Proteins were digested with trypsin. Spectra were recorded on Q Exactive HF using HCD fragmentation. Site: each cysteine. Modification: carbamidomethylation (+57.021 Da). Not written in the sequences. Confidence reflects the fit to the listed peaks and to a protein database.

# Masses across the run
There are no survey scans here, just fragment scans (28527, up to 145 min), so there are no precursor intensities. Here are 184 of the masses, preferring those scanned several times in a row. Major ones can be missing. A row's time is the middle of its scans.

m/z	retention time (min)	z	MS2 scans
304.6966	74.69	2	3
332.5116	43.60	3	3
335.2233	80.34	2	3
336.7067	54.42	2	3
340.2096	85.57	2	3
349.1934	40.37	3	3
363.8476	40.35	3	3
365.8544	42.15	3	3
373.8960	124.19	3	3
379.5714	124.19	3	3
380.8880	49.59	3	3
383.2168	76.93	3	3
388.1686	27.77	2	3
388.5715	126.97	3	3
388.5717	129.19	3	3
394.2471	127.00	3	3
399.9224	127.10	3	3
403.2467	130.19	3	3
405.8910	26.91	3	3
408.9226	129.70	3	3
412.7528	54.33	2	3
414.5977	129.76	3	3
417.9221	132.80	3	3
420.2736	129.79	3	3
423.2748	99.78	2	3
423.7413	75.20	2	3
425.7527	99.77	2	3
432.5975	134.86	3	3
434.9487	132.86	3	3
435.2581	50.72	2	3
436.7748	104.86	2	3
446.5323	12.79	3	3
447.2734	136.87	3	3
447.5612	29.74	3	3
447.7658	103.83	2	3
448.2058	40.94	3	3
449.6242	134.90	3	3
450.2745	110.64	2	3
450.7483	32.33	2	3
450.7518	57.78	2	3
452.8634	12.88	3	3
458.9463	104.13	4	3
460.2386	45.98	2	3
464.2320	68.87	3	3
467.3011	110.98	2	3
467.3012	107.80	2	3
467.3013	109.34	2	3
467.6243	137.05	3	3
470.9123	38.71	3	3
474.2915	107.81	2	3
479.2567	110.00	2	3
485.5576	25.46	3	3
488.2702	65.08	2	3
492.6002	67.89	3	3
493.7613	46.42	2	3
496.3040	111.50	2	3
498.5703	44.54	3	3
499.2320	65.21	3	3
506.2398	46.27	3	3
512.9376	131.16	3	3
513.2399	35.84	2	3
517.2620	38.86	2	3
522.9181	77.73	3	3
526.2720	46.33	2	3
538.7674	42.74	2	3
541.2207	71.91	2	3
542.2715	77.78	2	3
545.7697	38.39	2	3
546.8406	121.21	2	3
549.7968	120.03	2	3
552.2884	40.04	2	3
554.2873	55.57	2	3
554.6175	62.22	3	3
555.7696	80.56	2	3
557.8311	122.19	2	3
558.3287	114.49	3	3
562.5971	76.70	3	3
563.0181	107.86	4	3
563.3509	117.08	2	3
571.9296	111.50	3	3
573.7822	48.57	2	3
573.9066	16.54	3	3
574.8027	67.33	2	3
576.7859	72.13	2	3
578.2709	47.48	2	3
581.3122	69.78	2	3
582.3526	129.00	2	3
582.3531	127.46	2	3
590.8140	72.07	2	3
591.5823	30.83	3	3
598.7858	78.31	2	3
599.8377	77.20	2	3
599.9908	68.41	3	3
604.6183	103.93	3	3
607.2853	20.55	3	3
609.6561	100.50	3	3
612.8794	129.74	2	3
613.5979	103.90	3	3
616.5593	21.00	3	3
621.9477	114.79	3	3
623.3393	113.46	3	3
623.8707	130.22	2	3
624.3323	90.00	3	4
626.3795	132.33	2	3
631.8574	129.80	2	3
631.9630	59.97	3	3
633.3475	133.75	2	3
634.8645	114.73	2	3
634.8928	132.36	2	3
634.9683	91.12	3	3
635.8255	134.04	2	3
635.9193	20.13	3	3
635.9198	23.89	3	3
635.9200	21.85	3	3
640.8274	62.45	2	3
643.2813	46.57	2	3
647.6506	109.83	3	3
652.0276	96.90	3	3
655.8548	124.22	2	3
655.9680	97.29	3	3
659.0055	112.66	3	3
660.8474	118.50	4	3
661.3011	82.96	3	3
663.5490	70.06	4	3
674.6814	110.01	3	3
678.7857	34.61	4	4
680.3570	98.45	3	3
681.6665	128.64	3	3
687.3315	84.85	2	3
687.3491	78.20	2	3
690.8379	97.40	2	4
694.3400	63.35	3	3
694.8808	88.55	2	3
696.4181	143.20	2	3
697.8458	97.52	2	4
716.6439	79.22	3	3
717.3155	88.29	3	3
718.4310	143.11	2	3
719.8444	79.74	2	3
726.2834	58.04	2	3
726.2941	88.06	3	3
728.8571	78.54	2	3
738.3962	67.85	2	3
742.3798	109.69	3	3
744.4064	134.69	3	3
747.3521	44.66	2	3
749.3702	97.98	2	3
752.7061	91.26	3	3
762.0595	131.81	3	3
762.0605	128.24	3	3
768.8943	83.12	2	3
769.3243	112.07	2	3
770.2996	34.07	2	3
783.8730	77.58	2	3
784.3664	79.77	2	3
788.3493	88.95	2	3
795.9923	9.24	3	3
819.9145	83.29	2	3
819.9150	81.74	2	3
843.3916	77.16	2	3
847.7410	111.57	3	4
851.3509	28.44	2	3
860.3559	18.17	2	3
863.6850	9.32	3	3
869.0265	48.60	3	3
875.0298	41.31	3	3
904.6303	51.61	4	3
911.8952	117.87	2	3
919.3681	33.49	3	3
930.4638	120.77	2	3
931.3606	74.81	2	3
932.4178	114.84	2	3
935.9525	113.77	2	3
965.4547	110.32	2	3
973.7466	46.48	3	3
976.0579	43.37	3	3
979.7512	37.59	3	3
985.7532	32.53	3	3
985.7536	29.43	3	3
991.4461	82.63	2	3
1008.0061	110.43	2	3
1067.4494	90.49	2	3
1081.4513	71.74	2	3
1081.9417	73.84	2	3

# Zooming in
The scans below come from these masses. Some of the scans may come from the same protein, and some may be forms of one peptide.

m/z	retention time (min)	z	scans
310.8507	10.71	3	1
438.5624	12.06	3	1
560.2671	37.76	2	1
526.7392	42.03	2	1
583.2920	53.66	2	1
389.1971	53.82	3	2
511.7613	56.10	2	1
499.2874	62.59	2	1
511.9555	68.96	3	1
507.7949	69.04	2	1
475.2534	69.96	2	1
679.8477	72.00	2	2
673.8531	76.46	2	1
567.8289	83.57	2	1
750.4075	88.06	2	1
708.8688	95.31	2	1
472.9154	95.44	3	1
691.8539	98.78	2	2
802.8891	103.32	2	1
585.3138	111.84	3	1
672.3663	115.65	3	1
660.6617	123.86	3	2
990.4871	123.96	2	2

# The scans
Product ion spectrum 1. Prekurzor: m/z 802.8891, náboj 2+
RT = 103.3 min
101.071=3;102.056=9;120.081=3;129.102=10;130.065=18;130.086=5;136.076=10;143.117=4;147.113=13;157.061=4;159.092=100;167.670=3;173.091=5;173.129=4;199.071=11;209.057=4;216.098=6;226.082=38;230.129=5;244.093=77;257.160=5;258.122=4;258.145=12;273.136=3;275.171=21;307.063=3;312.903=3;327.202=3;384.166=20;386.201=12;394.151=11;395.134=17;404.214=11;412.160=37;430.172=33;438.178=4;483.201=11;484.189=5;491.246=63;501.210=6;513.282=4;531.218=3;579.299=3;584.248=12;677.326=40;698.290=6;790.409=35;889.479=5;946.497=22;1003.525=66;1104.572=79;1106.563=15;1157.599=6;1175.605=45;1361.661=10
Plausible peptides:
  ENWATGGVLWSEQK (99%)
Peak labels: 147.113 [y1 +K]; 275.171 [y2 +Q]; 404.214 [y3 +E]; 491.246 [y4 +S]; 677.326 [y5 +W]; 790.409 [y6 +L]; 889.479 [y7 +V]; 946.497 [y8 +G]; 1003.525 [y9 +G]; 1104.572 [y10 +T]; 1175.605 [y11 +A]; 244.093 [b2 +EN]; 430.172 [b3 +W]; 501.210 [b4 +A]; 129.102 [y1-H2O]; 130.086 [y1-NH3]; 257.160 [y2-H2O]; 258.145 [y2-NH3]; 386.201 [y3-H2O]; 1157.599 [y11-H2O]; 579.299 [y11-H2O(2+)]; 226.082 [b2-H2O]; 412.160 [b3-H2O]; 483.201 [b4-H2O]; 584.248 [b5-H2O]; 698.290 [b7-H2O]; 102.056 [a1]; 216.098 [a2]; 173.091 [int. AT]; 230.129 [int. WA-CO]; 258.122 [int. WA]; 327.202 [int. GGVL]; 531.218 [int. WSEQ]; 101.071 [imm Q]; 159.092 [imm W]

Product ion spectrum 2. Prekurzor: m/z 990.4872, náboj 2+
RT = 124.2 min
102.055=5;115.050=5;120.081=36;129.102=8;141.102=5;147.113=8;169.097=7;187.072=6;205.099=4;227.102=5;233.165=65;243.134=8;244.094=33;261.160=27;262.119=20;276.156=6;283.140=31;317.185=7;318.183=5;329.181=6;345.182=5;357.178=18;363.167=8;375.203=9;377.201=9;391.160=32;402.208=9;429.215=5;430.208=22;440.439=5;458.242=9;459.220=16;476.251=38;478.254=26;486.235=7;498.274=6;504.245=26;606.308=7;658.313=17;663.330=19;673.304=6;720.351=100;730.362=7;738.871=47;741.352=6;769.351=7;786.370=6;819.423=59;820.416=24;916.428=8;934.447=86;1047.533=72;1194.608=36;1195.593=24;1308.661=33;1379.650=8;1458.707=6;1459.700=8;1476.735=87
Plausible peptides:
  LFGGEPANFLDVGGGATTEK (99%)
Peak labels: 147.113 [y1 +K]; 276.156 [y2 +E]; 377.201 [y3 +T]; 478.254 [y4 +T]; 606.308 [y6 +GA]; 663.330 [y7 +G]; 720.351 [y8 +G]; 819.423 [y9 +V]; 934.447 [y10 +D]; 1047.533 [y11 +L]; 1194.608 [y12 +F]; 1308.661 [y13 +N]; 1476.735 [y15 +PA]; 738.871 [y15(2+)]; 261.160 [b2 +LF]; 318.183 [b3 +G]; 375.203 [b4 +G]; 504.245 [b5 +E]; 786.370 [b8 +PAN]; 129.102 [y1-H2O]; 459.220 [y10-NH3(2+)]; 1458.707 [y15-H2O]; 1459.700 [y15-NH3]; 730.362 [y15-NH3(2+)]; 486.235 [b5-H2O]; 769.351 [b8-NH3]; 916.428 [b9-NH3]; 233.165 [a2]; 476.251 [a5]; 115.050 [int. GG]; 141.102 [int. PA-CO]; 169.097 [int. PA]; 187.072 [int. GE]; 205.099 [int. FG]; 227.102 [int. EP]; 244.094 [int. GGE]; 262.119 [int. NF]; 283.140 [int. PAN]; 391.160 [int. FGGE]; 430.208 [int. PANF]; 102.055 [imm E]; 120.081 [imm F]

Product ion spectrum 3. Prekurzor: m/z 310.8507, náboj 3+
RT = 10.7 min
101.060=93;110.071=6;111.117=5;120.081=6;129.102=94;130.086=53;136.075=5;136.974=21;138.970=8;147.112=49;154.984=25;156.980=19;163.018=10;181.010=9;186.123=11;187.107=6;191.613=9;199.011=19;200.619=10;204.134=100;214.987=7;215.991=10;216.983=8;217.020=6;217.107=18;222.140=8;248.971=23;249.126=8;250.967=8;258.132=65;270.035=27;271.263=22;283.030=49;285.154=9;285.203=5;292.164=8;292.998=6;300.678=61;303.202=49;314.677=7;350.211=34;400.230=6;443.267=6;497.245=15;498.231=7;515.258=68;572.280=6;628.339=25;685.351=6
Plausible peptides:
  RKDDIVGK (99%)
Peak labels: 147.112 [y1 +K]; 204.134 [y2 +G]; 303.202 [y3 +V]; 285.203 [b2 +RK]; 400.230 [b3 +D]; 200.619 [b3(2+)]; 515.258 [b4 +D]; 258.132 [b4(2+)]; 628.339 [b5 +I]; 314.677 [b5(2+)]; 129.102 [y1-H2O]; 130.086 [y1-NH3]; 186.123 [y2-H2O]; 187.107 [y2-NH3]; 191.613 [b3-H2O(2+)]; 497.245 [b4-H2O]; 498.231 [b4-NH3]; 249.126 [b4-H2O(2+)]

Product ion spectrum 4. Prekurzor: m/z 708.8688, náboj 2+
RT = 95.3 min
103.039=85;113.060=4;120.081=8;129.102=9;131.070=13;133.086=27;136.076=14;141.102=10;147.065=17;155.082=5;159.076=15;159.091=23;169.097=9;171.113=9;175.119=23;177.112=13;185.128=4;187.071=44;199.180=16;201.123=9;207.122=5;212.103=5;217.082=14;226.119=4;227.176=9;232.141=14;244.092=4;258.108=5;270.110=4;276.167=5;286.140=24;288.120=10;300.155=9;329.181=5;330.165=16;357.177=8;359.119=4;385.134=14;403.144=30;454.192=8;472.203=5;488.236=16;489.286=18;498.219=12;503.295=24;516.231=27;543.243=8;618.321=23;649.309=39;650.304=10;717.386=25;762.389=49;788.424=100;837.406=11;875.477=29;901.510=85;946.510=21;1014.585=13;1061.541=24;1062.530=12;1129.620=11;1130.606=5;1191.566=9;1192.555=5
Plausible peptides:
  GETDIIAVDNLTR (99%)
Peak labels: 175.119 [y1 +R]; 276.167 [y2 +T]; 503.295 [y4 +NL]; 618.321 [y5 +D]; 717.386 [y6 +V]; 788.424 [y7 +A]; 901.510 [y8 +I]; 1014.585 [y9 +I]; 1129.620 [y10 +D]; 187.071 [b2 +GE]; 288.120 [b3 +T]; 403.144 [b4 +D]; 516.231 [b5 +I]; 270.110 [b3-H2O]; 385.134 [b4-H2O]; 498.219 [b5-H2O]; 159.076 [a2]; 488.236 [a5]; 171.113 [int. AV]; 185.128 [int. IA]; 199.180 [int. II-CO]; 217.082 [int. TD]; 227.176 [int. II]; 286.140 [int. AVD]; 329.181 [int. NLT]; 330.165 [int. TDI]

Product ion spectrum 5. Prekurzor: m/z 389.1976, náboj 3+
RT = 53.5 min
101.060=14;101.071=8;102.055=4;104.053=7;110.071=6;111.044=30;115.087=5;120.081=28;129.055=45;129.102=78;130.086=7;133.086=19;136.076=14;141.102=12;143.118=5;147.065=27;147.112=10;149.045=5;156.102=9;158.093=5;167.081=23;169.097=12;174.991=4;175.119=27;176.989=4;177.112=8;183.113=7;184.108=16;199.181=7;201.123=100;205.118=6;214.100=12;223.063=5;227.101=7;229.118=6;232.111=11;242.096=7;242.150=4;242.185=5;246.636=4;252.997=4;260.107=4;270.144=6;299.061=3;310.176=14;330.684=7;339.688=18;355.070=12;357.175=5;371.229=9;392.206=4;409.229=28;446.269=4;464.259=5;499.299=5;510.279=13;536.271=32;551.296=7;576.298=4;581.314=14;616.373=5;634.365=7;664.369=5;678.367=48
Plausible peptides:
  DIQMPATPHR (99%)
Peak labels: 175.119 [y1 +R]; 409.229 [y3 +PH]; 205.118 [y3(2+)]; 510.279 [y4 +T]; 581.314 [y5 +A]; 678.367 [y6 +P]; 339.688 [y6(2+)]; 229.118 [b2 +DI]; 357.175 [b3 +Q]; 158.093 [y1-NH3]; 392.206 [y3-NH3]; 246.636 [y4-H2O(2+)]; 330.684 [y6-H2O(2+)]; 201.123 [a2]; 270.144 [int. PAT]; 101.071 [imm Q]; 104.053 [imm M]; 110.071 [imm H]

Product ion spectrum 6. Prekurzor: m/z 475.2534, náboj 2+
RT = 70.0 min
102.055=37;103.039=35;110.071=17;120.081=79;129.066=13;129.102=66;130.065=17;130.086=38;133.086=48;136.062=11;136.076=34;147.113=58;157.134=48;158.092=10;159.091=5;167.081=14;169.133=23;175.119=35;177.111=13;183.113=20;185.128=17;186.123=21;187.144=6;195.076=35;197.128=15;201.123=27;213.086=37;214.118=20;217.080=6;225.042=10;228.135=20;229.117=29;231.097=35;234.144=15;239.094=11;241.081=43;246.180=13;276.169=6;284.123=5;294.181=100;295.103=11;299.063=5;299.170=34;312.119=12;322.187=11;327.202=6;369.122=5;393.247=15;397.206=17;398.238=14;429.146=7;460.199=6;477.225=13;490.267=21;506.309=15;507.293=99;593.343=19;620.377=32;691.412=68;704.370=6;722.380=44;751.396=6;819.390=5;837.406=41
Plausible peptides:
  EEAINVFK (99%)
Peak labels: 147.113 [y1 +K]; 294.181 [y2 +F]; 393.247 [y3 +V]; 507.293 [y4 +N]; 620.377 [y5 +I]; 691.412 [y6 +A]; 129.102 [y1-H2O]; 130.086 [y1-NH3]; 276.169 [y2-H2O]; 490.267 [y4-NH3]; 241.081 [b2-H2O]; 312.119 [b3-H2O]; 102.055 [a1]; 231.097 [a2]; 299.170 [int. AIN]; 327.202 [int. INV]; 398.238 [int. AINV]; 120.081 [imm F]
Looks chimeric with: LDESIAFR, charge 2, m/z 475.75; its peaks: 175.119 [y1]; 229.117 [b2]; 322.187 [y2]; 506.309 [y4]; 593.343 [y5]; 722.380 [y6]; 837.406 [y7]

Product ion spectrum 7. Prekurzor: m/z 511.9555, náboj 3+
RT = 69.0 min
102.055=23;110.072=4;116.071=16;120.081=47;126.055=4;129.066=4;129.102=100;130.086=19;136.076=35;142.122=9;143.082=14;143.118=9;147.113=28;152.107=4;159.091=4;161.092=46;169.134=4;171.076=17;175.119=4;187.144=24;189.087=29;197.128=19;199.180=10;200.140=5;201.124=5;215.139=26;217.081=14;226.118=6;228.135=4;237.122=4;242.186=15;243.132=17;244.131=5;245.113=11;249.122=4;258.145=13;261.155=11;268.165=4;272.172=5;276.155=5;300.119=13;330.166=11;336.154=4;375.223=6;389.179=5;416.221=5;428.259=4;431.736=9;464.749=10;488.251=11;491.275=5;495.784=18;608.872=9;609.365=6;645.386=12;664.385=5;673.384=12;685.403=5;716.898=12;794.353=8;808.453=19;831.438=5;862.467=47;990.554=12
Plausible peptides:
  TSEIIKPQYVVEK (99%)
Peak labels: 147.113 [y1 +K]; 276.155 [y2 +E]; 375.223 [y3 +V]; 862.467 [y7]; 431.736 [y7(2+)]; 990.554 [y8 +K]; 495.784 [y8(2+)]; 608.872 [y10(2+) +II]; 673.384 [y11(2+) +E]; 716.898 [y12(2+) +S]; 189.087 [b2 +TS]; 129.102 [y1-H2O]; 130.086 [y1-NH3]; 258.145 [y2-H2O]; 664.385 [y11-H2O(2+)]; 171.076 [b2-H2O]; 300.119 [b3-H2O]; 161.092 [a2]; 330.166 [int. SEI]; 389.179 [int. PQY]; 488.251 [int. PQYV]; 102.055 [imm E]; 136.076 [imm Y]

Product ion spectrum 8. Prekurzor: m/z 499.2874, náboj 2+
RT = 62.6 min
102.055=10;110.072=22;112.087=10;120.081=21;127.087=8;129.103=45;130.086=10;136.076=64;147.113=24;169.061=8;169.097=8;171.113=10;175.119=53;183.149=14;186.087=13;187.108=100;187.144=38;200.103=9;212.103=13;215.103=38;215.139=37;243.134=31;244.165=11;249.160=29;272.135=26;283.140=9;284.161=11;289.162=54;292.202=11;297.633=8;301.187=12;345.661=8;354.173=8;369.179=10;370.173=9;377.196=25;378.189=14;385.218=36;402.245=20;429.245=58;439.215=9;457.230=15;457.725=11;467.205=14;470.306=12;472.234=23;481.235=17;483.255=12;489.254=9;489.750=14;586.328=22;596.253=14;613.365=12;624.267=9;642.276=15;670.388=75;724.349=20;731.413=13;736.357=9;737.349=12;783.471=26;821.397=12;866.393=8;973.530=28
Plausible peptides:
  DVIGLAPNAK (99%)
Peak labels: 147.113 [y1 +K]; 429.245 [y4 +PNA]; 613.365 [y6 +LA]; 670.388 [y7 +G]; 783.471 [y8 +I]; 215.103 [b2 +DV]; 129.103 [y1-H2O]; 130.086 [y1-NH3]; 483.255 [y5-NH3]; 187.108 [a2]; 283.140 [int. APN]

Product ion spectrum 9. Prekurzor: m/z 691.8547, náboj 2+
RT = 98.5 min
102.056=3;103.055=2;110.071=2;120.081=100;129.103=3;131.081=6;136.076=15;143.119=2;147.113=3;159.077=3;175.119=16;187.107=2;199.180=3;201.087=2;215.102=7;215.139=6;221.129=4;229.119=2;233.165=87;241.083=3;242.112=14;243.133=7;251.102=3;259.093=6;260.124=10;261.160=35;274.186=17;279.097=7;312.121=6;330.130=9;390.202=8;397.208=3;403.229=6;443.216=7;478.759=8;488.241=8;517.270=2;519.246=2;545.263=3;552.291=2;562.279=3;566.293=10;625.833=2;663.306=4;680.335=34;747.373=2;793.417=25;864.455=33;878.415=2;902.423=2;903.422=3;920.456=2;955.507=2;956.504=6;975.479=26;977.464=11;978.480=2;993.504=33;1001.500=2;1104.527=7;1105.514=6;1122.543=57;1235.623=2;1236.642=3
Plausible peptides:
  FLEEAINYEVR (90%)
Peak labels: 175.119 [y1 +R]; 274.186 [y2 +V]; 403.229 [y3 +E]; 566.293 [y4 +Y]; 680.335 [y5 +N]; 793.417 [y6 +I]; 864.455 [y7 +A]; 993.504 [y8 +E]; 1122.543 [y9 +E]; 1235.623 [y10 +L]; 261.160 [b2 +FL]; 390.202 [b3 +E]; 519.246 [b4 +E]; 663.306 [y5-NH3]; 975.479 [y8-H2O]; 1104.527 [y9-H2O]; 1105.514 [y9-NH3]; 233.165 [a2]; 201.087 [int. EA]; 215.139 [int. LE-CO]; 229.119 [int. EV]; 241.083 [int. EE-H2O]; 243.133 [int. LE]; 259.093 [int. EE]; 312.121 [int. EEA-H2O]; 330.130 [int. EEA]; 443.216 [int. LEEA]; 102.056 [imm E]; 120.081 [imm F]; 136.076 [imm Y]

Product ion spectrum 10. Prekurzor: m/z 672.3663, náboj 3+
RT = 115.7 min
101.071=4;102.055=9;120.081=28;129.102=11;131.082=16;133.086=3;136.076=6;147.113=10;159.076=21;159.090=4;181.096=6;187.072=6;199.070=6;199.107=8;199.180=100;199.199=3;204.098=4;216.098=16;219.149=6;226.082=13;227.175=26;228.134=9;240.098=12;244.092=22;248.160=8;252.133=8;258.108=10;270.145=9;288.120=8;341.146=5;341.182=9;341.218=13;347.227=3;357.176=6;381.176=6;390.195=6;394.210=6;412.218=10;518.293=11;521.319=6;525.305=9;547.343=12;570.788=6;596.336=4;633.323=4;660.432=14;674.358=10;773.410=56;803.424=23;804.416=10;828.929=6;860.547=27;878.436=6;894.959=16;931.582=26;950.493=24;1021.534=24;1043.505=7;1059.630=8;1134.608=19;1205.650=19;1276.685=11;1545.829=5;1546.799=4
Plausible peptides:
  IINEPTAAALAFGLDKNEK (99%)
Peak labels: 147.113 [y1 +K]; 390.195 [y3 +NE]; 518.293 [y4 +K]; 633.323 [y5 +D]; 803.424 [y7 +GL]; 950.493 [y8 +F]; 1021.534 [y9 +A]; 1134.608 [y10 +L]; 1205.650 [y11 +A]; 1276.685 [y12 +A]; 1545.829 [y15 +PTA]; 773.410 [y15(2+)]; 894.959 [y17(2+) +NE]; 227.175 [b2 +II]; 341.218 [b3 +N]; 129.102 [y1-H2O]; 828.929 [y16-H2O(2+)]; 199.180 [a2]; 181.096 [int. PT-H2O]; 199.107 [int. PT]; 216.098 [int. NE-CO]; 226.082 [int. NE-H2O]; 228.134 [int. IN]; 244.092 [int. NE]; 252.133 [int. PTA-H2O]; 270.145 [int. PTA]; 341.146 [int. NEP]; 341.182 [int. PTAA]; 357.176 [int. INE]; 412.218 [int. PTAAA]; 525.305 [int. PTAAAL]; 102.055 [imm E]; 120.081 [imm F]

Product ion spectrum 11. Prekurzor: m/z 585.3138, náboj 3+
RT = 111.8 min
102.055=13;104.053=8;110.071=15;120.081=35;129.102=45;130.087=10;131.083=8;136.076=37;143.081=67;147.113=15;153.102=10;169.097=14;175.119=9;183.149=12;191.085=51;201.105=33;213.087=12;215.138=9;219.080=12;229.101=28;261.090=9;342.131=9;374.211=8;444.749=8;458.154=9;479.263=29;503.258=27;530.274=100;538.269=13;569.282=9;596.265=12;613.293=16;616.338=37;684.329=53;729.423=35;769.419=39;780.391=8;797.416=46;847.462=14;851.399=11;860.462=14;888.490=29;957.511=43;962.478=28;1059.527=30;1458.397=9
Plausible peptides:
  RPETEAIPMLLEQAR (99%)
Peak labels: 175.119 [y1 +R]; 374.211 [y3 +QA]; 503.258 [y4 +E]; 616.338 [y5 +L]; 729.423 [y6 +L]; 860.462 [y7 +M]; 957.511 [y8 +P]; 479.263 [y8(2+)]; 613.293 [b5]; 684.329 [b6 +A]; 797.416 [b7 +I]; 596.265 [b5-NH3]; 780.391 [b7-NH3]; 769.419 [a7]; 102.055 [imm E]; 104.053 [imm M]

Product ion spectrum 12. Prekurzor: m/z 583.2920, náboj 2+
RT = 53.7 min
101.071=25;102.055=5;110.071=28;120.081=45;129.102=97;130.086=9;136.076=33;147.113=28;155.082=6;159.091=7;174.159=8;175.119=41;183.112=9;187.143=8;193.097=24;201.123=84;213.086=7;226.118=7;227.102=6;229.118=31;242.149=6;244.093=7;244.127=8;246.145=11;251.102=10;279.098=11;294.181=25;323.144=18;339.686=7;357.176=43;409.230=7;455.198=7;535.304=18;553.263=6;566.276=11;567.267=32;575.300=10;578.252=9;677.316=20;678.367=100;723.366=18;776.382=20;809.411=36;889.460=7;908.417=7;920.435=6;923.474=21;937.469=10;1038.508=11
Same neutral mass as scan 5, in a different charge state and at about the same time. Recurring here: scan 5's b2, b3, y1, y3, y6 and y6(2+).
Plausible peptides:
  DIQMPATPHR (98%)
Peak labels: 175.119 [y1 +R]; 409.230 [y3 +PH]; 678.367 [y6 +PAT]; 339.686 [y6(2+)]; 809.411 [y7 +M]; 937.469 [y8 +Q]; 229.118 [b2 +DI]; 357.176 [b3 +Q]; 920.435 [y8-NH3]; 567.267 [b5-H2O]; 201.123 [a2]; 242.149 [int. IQ]; 101.071 [imm Q]; 110.071 [imm H]

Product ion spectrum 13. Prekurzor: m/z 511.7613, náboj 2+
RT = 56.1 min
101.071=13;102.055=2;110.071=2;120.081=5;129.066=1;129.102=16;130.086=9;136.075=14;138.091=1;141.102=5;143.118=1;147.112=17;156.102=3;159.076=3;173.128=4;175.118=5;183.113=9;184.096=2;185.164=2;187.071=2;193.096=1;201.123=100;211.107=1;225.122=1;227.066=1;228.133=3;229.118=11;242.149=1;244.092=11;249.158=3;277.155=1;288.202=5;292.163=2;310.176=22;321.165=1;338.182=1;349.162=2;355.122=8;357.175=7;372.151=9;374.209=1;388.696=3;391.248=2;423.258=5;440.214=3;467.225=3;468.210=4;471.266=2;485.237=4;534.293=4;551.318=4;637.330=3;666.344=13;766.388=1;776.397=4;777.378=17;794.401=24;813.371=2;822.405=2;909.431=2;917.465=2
Plausible peptides:
  DLQDQIYK (99%)
Peak labels: 147.112 [y1 +K]; 310.176 [y2 +Y]; 423.258 [y3 +I]; 551.318 [y4 +Q]; 666.344 [y5 +D]; 794.401 [y6 +Q]; 229.118 [b2 +DL]; 357.175 [b3 +Q]; 129.102 [y1-H2O]; 130.086 [y1-NH3]; 292.163 [y2-H2O]; 534.293 [y4-NH3]; 776.397 [y6-H2O]; 777.378 [y6-NH3]; 388.696 [y6-H2O(2+)]; 211.107 [b2-H2O]; 201.123 [a2]; 242.149 [int. LQ]; 244.092 [int. QD]; 249.158 [int. IY-CO]; 277.155 [int. IY]; 372.151 [int. QDQ]; 485.237 [int. LQDQ]; 101.071 [imm Q]; 136.075 [imm Y]

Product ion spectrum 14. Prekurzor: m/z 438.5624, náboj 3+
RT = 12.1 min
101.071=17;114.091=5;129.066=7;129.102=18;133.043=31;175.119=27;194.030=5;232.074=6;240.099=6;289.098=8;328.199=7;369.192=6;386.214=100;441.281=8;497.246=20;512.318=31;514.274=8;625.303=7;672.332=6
Plausible peptides:
  KAQIACQQPNR (99%)
Peak labels: 175.119 [y1 +R]; 386.214 [y3 +PN]; 514.274 [y4 +Q]; 328.199 [b3 +KAQ]; 441.281 [b4 +I]; 512.318 [b5 +A]; 369.192 [y3-NH3]; 497.246 [y4-NH3]; 625.303 [y5-NH3]; 232.074 [int. AC]; 289.098 [int. CQ]; 101.071 [imm Q]; 133.043 [imm C(cam)]

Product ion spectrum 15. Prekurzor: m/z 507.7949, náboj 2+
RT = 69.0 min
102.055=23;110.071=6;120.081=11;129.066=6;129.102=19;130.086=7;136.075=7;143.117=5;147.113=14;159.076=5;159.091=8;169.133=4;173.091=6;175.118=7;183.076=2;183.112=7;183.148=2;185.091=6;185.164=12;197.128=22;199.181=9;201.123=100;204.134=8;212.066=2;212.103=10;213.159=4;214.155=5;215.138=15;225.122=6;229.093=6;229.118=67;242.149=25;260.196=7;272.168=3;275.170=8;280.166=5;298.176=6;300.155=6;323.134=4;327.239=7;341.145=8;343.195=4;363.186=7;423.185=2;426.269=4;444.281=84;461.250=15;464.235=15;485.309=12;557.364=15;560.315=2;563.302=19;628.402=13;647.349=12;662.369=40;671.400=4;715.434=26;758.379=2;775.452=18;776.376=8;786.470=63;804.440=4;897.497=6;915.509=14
Plausible peptides:
  VEATGLPSLK (99%)
Peak labels: 147.113 [y1 +K]; 260.196 [y2 +L]; 444.281 [y4 +PS]; 557.364 [y5 +L]; 715.434 [y7 +TG]; 786.470 [y8 +A]; 915.509 [y9 +E]; 229.118 [b2 +VE]; 300.155 [b3 +A]; 129.102 [y1-H2O]; 130.086 [y1-NH3]; 426.269 [y4-H2O]; 897.497 [y9-H2O]; 201.123 [a2]; 159.076 [int. TG]; 173.091 [int. AT]; 185.091 [int. PS]; 280.166 [int. LPS-H2O]; 298.176 [int. LPS]; 343.195 [int. ATGL]; 102.055 [imm E]

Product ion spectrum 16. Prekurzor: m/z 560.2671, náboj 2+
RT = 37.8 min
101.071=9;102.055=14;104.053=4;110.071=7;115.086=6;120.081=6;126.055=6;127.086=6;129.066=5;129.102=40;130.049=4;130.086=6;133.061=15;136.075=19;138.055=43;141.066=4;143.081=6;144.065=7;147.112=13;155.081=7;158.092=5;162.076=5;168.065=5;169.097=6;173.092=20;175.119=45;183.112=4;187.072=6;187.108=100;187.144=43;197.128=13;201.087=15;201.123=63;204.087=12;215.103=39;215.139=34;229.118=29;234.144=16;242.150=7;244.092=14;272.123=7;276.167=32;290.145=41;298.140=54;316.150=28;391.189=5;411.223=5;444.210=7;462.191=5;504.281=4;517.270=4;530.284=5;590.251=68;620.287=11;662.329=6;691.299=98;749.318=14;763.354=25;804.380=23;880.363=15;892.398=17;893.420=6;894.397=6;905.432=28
Plausible peptides:
  DVTLTGAGDDR (99%)
Peak labels: 175.119 [y1 +R]; 290.145 [y2 +D]; 462.191 [y4 +GD]; 590.251 [y6 +GA]; 691.299 [y7 +T]; 804.380 [y8 +L]; 905.432 [y9 +T]; 215.103 [b2 +DV]; 316.150 [b3 +T]; 530.284 [b5 +LT]; 158.092 [y1-NH3]; 444.210 [y9-H2O(2+)]; 298.140 [b3-H2O]; 411.223 [b4-H2O]; 187.108 [a2]; 101.071 [int. GA-CO]; 129.066 [int. GA]; 183.112 [int. VT-H2O]; 187.144 [int. TL-CO]; 197.128 [int. TL-H2O]; 201.123 [int. VT]; 215.139 [int. TL]; 244.092 [int. AGD]

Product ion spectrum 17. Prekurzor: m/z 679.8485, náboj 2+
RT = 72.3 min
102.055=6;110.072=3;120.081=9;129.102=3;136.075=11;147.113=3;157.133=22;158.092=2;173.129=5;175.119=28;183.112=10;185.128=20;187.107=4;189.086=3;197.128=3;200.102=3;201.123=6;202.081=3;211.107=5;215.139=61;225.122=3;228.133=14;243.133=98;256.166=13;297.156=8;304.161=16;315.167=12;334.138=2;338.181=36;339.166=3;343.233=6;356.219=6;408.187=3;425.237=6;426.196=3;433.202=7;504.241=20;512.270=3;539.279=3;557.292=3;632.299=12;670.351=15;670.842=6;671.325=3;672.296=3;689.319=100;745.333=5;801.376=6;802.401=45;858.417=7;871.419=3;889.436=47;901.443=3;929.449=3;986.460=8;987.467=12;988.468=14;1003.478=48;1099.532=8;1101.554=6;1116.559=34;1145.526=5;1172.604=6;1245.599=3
Plausible peptides:
  LELNSLGQAEER (99%)
Peak labels: 175.119 [y1 +R]; 304.161 [y2 +E]; 433.202 [y3 +E]; 504.241 [y4 +A]; 632.299 [y5 +Q]; 689.319 [y6 +G]; 802.401 [y7 +L]; 889.436 [y8 +S]; 1003.478 [y9 +N]; 1116.559 [y10 +L]; 1245.599 [y11 +E]; 243.133 [b2 +LE]; 356.219 [b3 +L]; 557.292 [b5 +NS]; 158.092 [y1-NH3]; 672.296 [y6-NH3]; 871.419 [y8-H2O]; 986.460 [y9-NH3]; 1099.532 [y10-NH3]; 225.122 [b2-H2O]; 539.279 [b5-H2O]; 215.139 [a2]; 670.842 [parent-H2O(2+)]; 173.129 [int. SL-CO]; 183.112 [int. SL-H2O]; 200.102 [int. QA]; 201.123 [int. SL]; 202.081 [int. NS]; 228.133 [int. LN]; 297.156 [int. LNS-H2O]; 315.167 [int. LNS]; 102.055 [imm E]

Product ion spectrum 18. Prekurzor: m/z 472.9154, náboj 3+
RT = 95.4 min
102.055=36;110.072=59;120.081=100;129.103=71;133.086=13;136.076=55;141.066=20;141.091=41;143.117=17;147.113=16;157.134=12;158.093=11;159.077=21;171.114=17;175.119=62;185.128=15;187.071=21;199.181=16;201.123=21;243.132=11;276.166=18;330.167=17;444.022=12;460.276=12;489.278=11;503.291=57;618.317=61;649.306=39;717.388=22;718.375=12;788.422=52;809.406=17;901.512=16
Same neutral mass as scan 4, at another charge and at about the same time. Shared peaks include scan 4's b2, y1, y2, y4, y5, y6, y7 and y8.
Plausible peptides:
  GETDIIAVDNLTR (99%)
Peak labels: 175.119 [y1 +R]; 276.166 [y2 +T]; 503.291 [y4 +NL]; 618.317 [y5 +D]; 717.388 [y6 +V]; 788.422 [y7 +A]; 901.512 [y8 +I]; 187.071 [b2 +GE]; 158.093 [y1-NH3]; 159.077 [a2]; 330.167 [int. TDI]; 102.055 [imm E]

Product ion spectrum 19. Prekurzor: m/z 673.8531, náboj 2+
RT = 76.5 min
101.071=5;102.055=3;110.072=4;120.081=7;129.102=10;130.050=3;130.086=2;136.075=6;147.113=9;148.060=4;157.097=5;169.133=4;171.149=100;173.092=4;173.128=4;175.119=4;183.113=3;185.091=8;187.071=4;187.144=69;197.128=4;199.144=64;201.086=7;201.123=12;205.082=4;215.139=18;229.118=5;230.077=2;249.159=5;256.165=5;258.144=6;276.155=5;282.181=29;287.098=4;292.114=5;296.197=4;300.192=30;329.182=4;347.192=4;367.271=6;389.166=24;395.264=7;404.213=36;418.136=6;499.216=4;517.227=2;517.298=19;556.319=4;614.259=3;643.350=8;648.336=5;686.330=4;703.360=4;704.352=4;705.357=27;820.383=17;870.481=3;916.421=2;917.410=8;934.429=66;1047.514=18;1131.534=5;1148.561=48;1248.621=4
Plausible peptides: unassigned

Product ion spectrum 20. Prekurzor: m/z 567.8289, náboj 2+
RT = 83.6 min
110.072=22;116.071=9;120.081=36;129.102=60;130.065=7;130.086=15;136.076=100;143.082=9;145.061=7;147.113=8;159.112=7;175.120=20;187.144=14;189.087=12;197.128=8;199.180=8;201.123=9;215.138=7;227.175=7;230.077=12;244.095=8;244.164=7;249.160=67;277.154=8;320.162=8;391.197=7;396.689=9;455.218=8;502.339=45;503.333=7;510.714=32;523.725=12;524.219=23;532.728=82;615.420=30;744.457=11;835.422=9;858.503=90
Plausible peptides:
  LYNEIIITR (99%)
Peak labels: 175.120 [y1 +R]; 502.339 [y4 +IIT]; 615.420 [y5 +I]; 744.457 [y6 +E]; 858.503 [y7 +N]; 277.154 [b2 +LY]; 391.197 [b3 +N]; 249.160 [a2]; 187.144 [int. IT-CO]; 197.128 [int. IT-H2O]; 199.180 [int. II-CO]; 215.138 [int. IT]; 227.175 [int. II]; 244.095 [int. NE]; 136.076 [imm Y]

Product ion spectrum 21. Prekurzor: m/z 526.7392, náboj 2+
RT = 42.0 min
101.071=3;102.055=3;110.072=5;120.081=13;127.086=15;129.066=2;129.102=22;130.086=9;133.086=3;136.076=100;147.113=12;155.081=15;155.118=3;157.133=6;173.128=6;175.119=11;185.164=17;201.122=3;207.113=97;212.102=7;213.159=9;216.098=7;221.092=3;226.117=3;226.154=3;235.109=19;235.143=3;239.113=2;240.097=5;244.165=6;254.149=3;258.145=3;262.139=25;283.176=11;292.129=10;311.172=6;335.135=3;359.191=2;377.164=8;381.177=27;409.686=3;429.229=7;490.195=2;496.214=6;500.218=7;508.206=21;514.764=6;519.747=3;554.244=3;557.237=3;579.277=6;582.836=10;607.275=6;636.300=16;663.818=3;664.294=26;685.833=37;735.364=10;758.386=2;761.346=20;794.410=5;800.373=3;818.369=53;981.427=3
Plausible peptides:
  AYGPGVMDDK (99%)
Peak labels: 147.113 [y1 +K]; 262.139 [y2 +D]; 377.164 [y3 +D]; 508.206 [y4 +M]; 607.275 [y5 +V]; 664.294 [y6 +G]; 761.346 [y7 +P]; 381.177 [y7(2+)]; 818.369 [y8 +G]; 409.686 [y8(2+)]; 981.427 [y9 +Y]; 235.109 [b2 +AY]; 292.129 [b3 +G]; 129.102 [y1-H2O]; 130.086 [y1-NH3]; 490.195 [y4-H2O]; 207.113 [a2]; 127.086 [int. GP-CO]; 155.081 [int. GP]; 212.102 [int. GPG]; 221.092 [int. YG]; 254.149 [int. PGV]; 311.172 [int. GPGV]; 500.218 [int. PGVMD]; 136.076 [imm Y]

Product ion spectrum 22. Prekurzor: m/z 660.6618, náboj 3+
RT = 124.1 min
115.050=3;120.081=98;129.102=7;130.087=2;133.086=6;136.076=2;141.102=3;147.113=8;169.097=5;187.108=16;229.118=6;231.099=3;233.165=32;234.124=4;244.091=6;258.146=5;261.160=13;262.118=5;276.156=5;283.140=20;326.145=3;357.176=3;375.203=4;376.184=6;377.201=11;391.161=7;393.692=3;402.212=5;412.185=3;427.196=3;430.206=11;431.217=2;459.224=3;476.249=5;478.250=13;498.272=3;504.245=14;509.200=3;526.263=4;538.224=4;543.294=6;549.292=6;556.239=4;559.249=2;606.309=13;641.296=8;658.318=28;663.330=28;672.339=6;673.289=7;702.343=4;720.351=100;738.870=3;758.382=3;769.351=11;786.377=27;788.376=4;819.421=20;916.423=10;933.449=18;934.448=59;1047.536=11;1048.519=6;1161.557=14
The same neutral mass as scan 2, in a different charge state and at about the same time. Recurring here: scan 2's y4, y6, y7, y8, y9, y10, y11 and y15(2+).
Plausible peptides:
  LFGGEPANFLDVGGGATTEK (99%)
Peak labels: 147.113 [y1 +K]; 276.156 [y2 +E]; 377.201 [y3 +T]; 478.250 [y4 +T]; 549.292 [y5 +A]; 606.309 [y6 +G]; 663.330 [y7 +G]; 720.351 [y8 +G]; 819.421 [y9 +V]; 934.448 [y10 +D]; 1047.536 [y11 +L]; 738.870 [y15(2+)]; 261.160 [b2 +LF]; 375.203 [b4 +GG]; 504.245 [b5 +E]; 672.339 [b7 +PA]; 786.377 [b8 +N]; 933.449 [b9 +F]; 1161.557 [b11 +LD]; 129.102 [y1-H2O]; 130.087 [y1-NH3]; 258.146 [y2-H2O]; 702.343 [y8-H2O]; 769.351 [b8-NH3]; 916.423 [b9-NH3]; 233.165 [a2]; 476.249 [a5]; 758.382 [a8]; 115.050 [int. GG]; 141.102 [int. PA-CO]; 169.097 [int. PA]; 229.118 [int. LD]; 231.099 [int. TE]; 234.124 [int. NF-CO]; 244.091 [int. GGE]; 262.118 [int. NF]; 283.140 [int. PAN]; 376.184 [int. FLD]; 391.161 [int. FGGE]; 412.185 [int. EPAN]; 430.206 [int. PANF]; 543.294 [int. PANFL]; 658.318 [int. PANFLD]; 120.081 [imm F]

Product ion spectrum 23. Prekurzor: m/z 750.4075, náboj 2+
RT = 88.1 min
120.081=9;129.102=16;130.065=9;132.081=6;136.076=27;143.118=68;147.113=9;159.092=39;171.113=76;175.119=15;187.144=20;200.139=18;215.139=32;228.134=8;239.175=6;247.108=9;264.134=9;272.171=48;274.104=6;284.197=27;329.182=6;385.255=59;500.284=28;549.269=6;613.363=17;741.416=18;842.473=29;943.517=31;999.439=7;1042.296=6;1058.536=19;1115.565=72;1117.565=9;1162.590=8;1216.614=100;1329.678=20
Plausible peptides:
  AVITGDTTQIDLPR (99%)
Peak labels: 175.119 [y1 +R]; 272.171 [y2 +P]; 385.255 [y3 +L]; 500.284 [y4 +D]; 613.363 [y5 +I]; 741.416 [y6 +Q]; 842.473 [y7 +T]; 943.517 [y8 +T]; 1058.536 [y9 +D]; 1216.614 [y11 +TG]; 171.113 [b2 +AV]; 284.197 [b3 +I]; 1115.565 [b11]; 143.118 [a2]; 187.144 [int. IT-CO]; 215.139 [int. IT]; 274.104 [int. TGD]

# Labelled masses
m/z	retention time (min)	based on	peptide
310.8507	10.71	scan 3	RKDDIVGK
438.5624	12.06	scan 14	KAQIACQQPNR
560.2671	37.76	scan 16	DVTLTGAGDDR
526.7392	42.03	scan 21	AYGPGVMDDK
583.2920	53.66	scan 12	DIQMPATPHR
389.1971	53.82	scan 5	DIQMPATPHR
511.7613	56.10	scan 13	DLQDQIYK
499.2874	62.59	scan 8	DVIGLAPNAK
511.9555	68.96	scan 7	TSEIIKPQYVVEK
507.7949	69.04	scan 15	VEATGLPSLK
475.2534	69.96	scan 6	EEAINVFK
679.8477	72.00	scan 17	LELNSLGQAEER
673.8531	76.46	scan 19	unlabelled
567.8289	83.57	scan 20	LYNEIIITR
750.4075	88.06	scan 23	AVITGDTTQIDLPR
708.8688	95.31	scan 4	GETDIIAVDNLTR
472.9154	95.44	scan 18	GETDIIAVDNLTR
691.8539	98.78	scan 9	FLEEAINYEVR
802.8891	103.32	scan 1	ENWATGGVLWSEQK
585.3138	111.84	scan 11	RPETEAIPMLLEQAR
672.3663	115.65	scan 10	IINEPTAAALAFGLDKNEK
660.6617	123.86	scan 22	LFGGEPANFLDVGGGATTEK
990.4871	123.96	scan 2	LFGGEPANFLDVGGGATTEK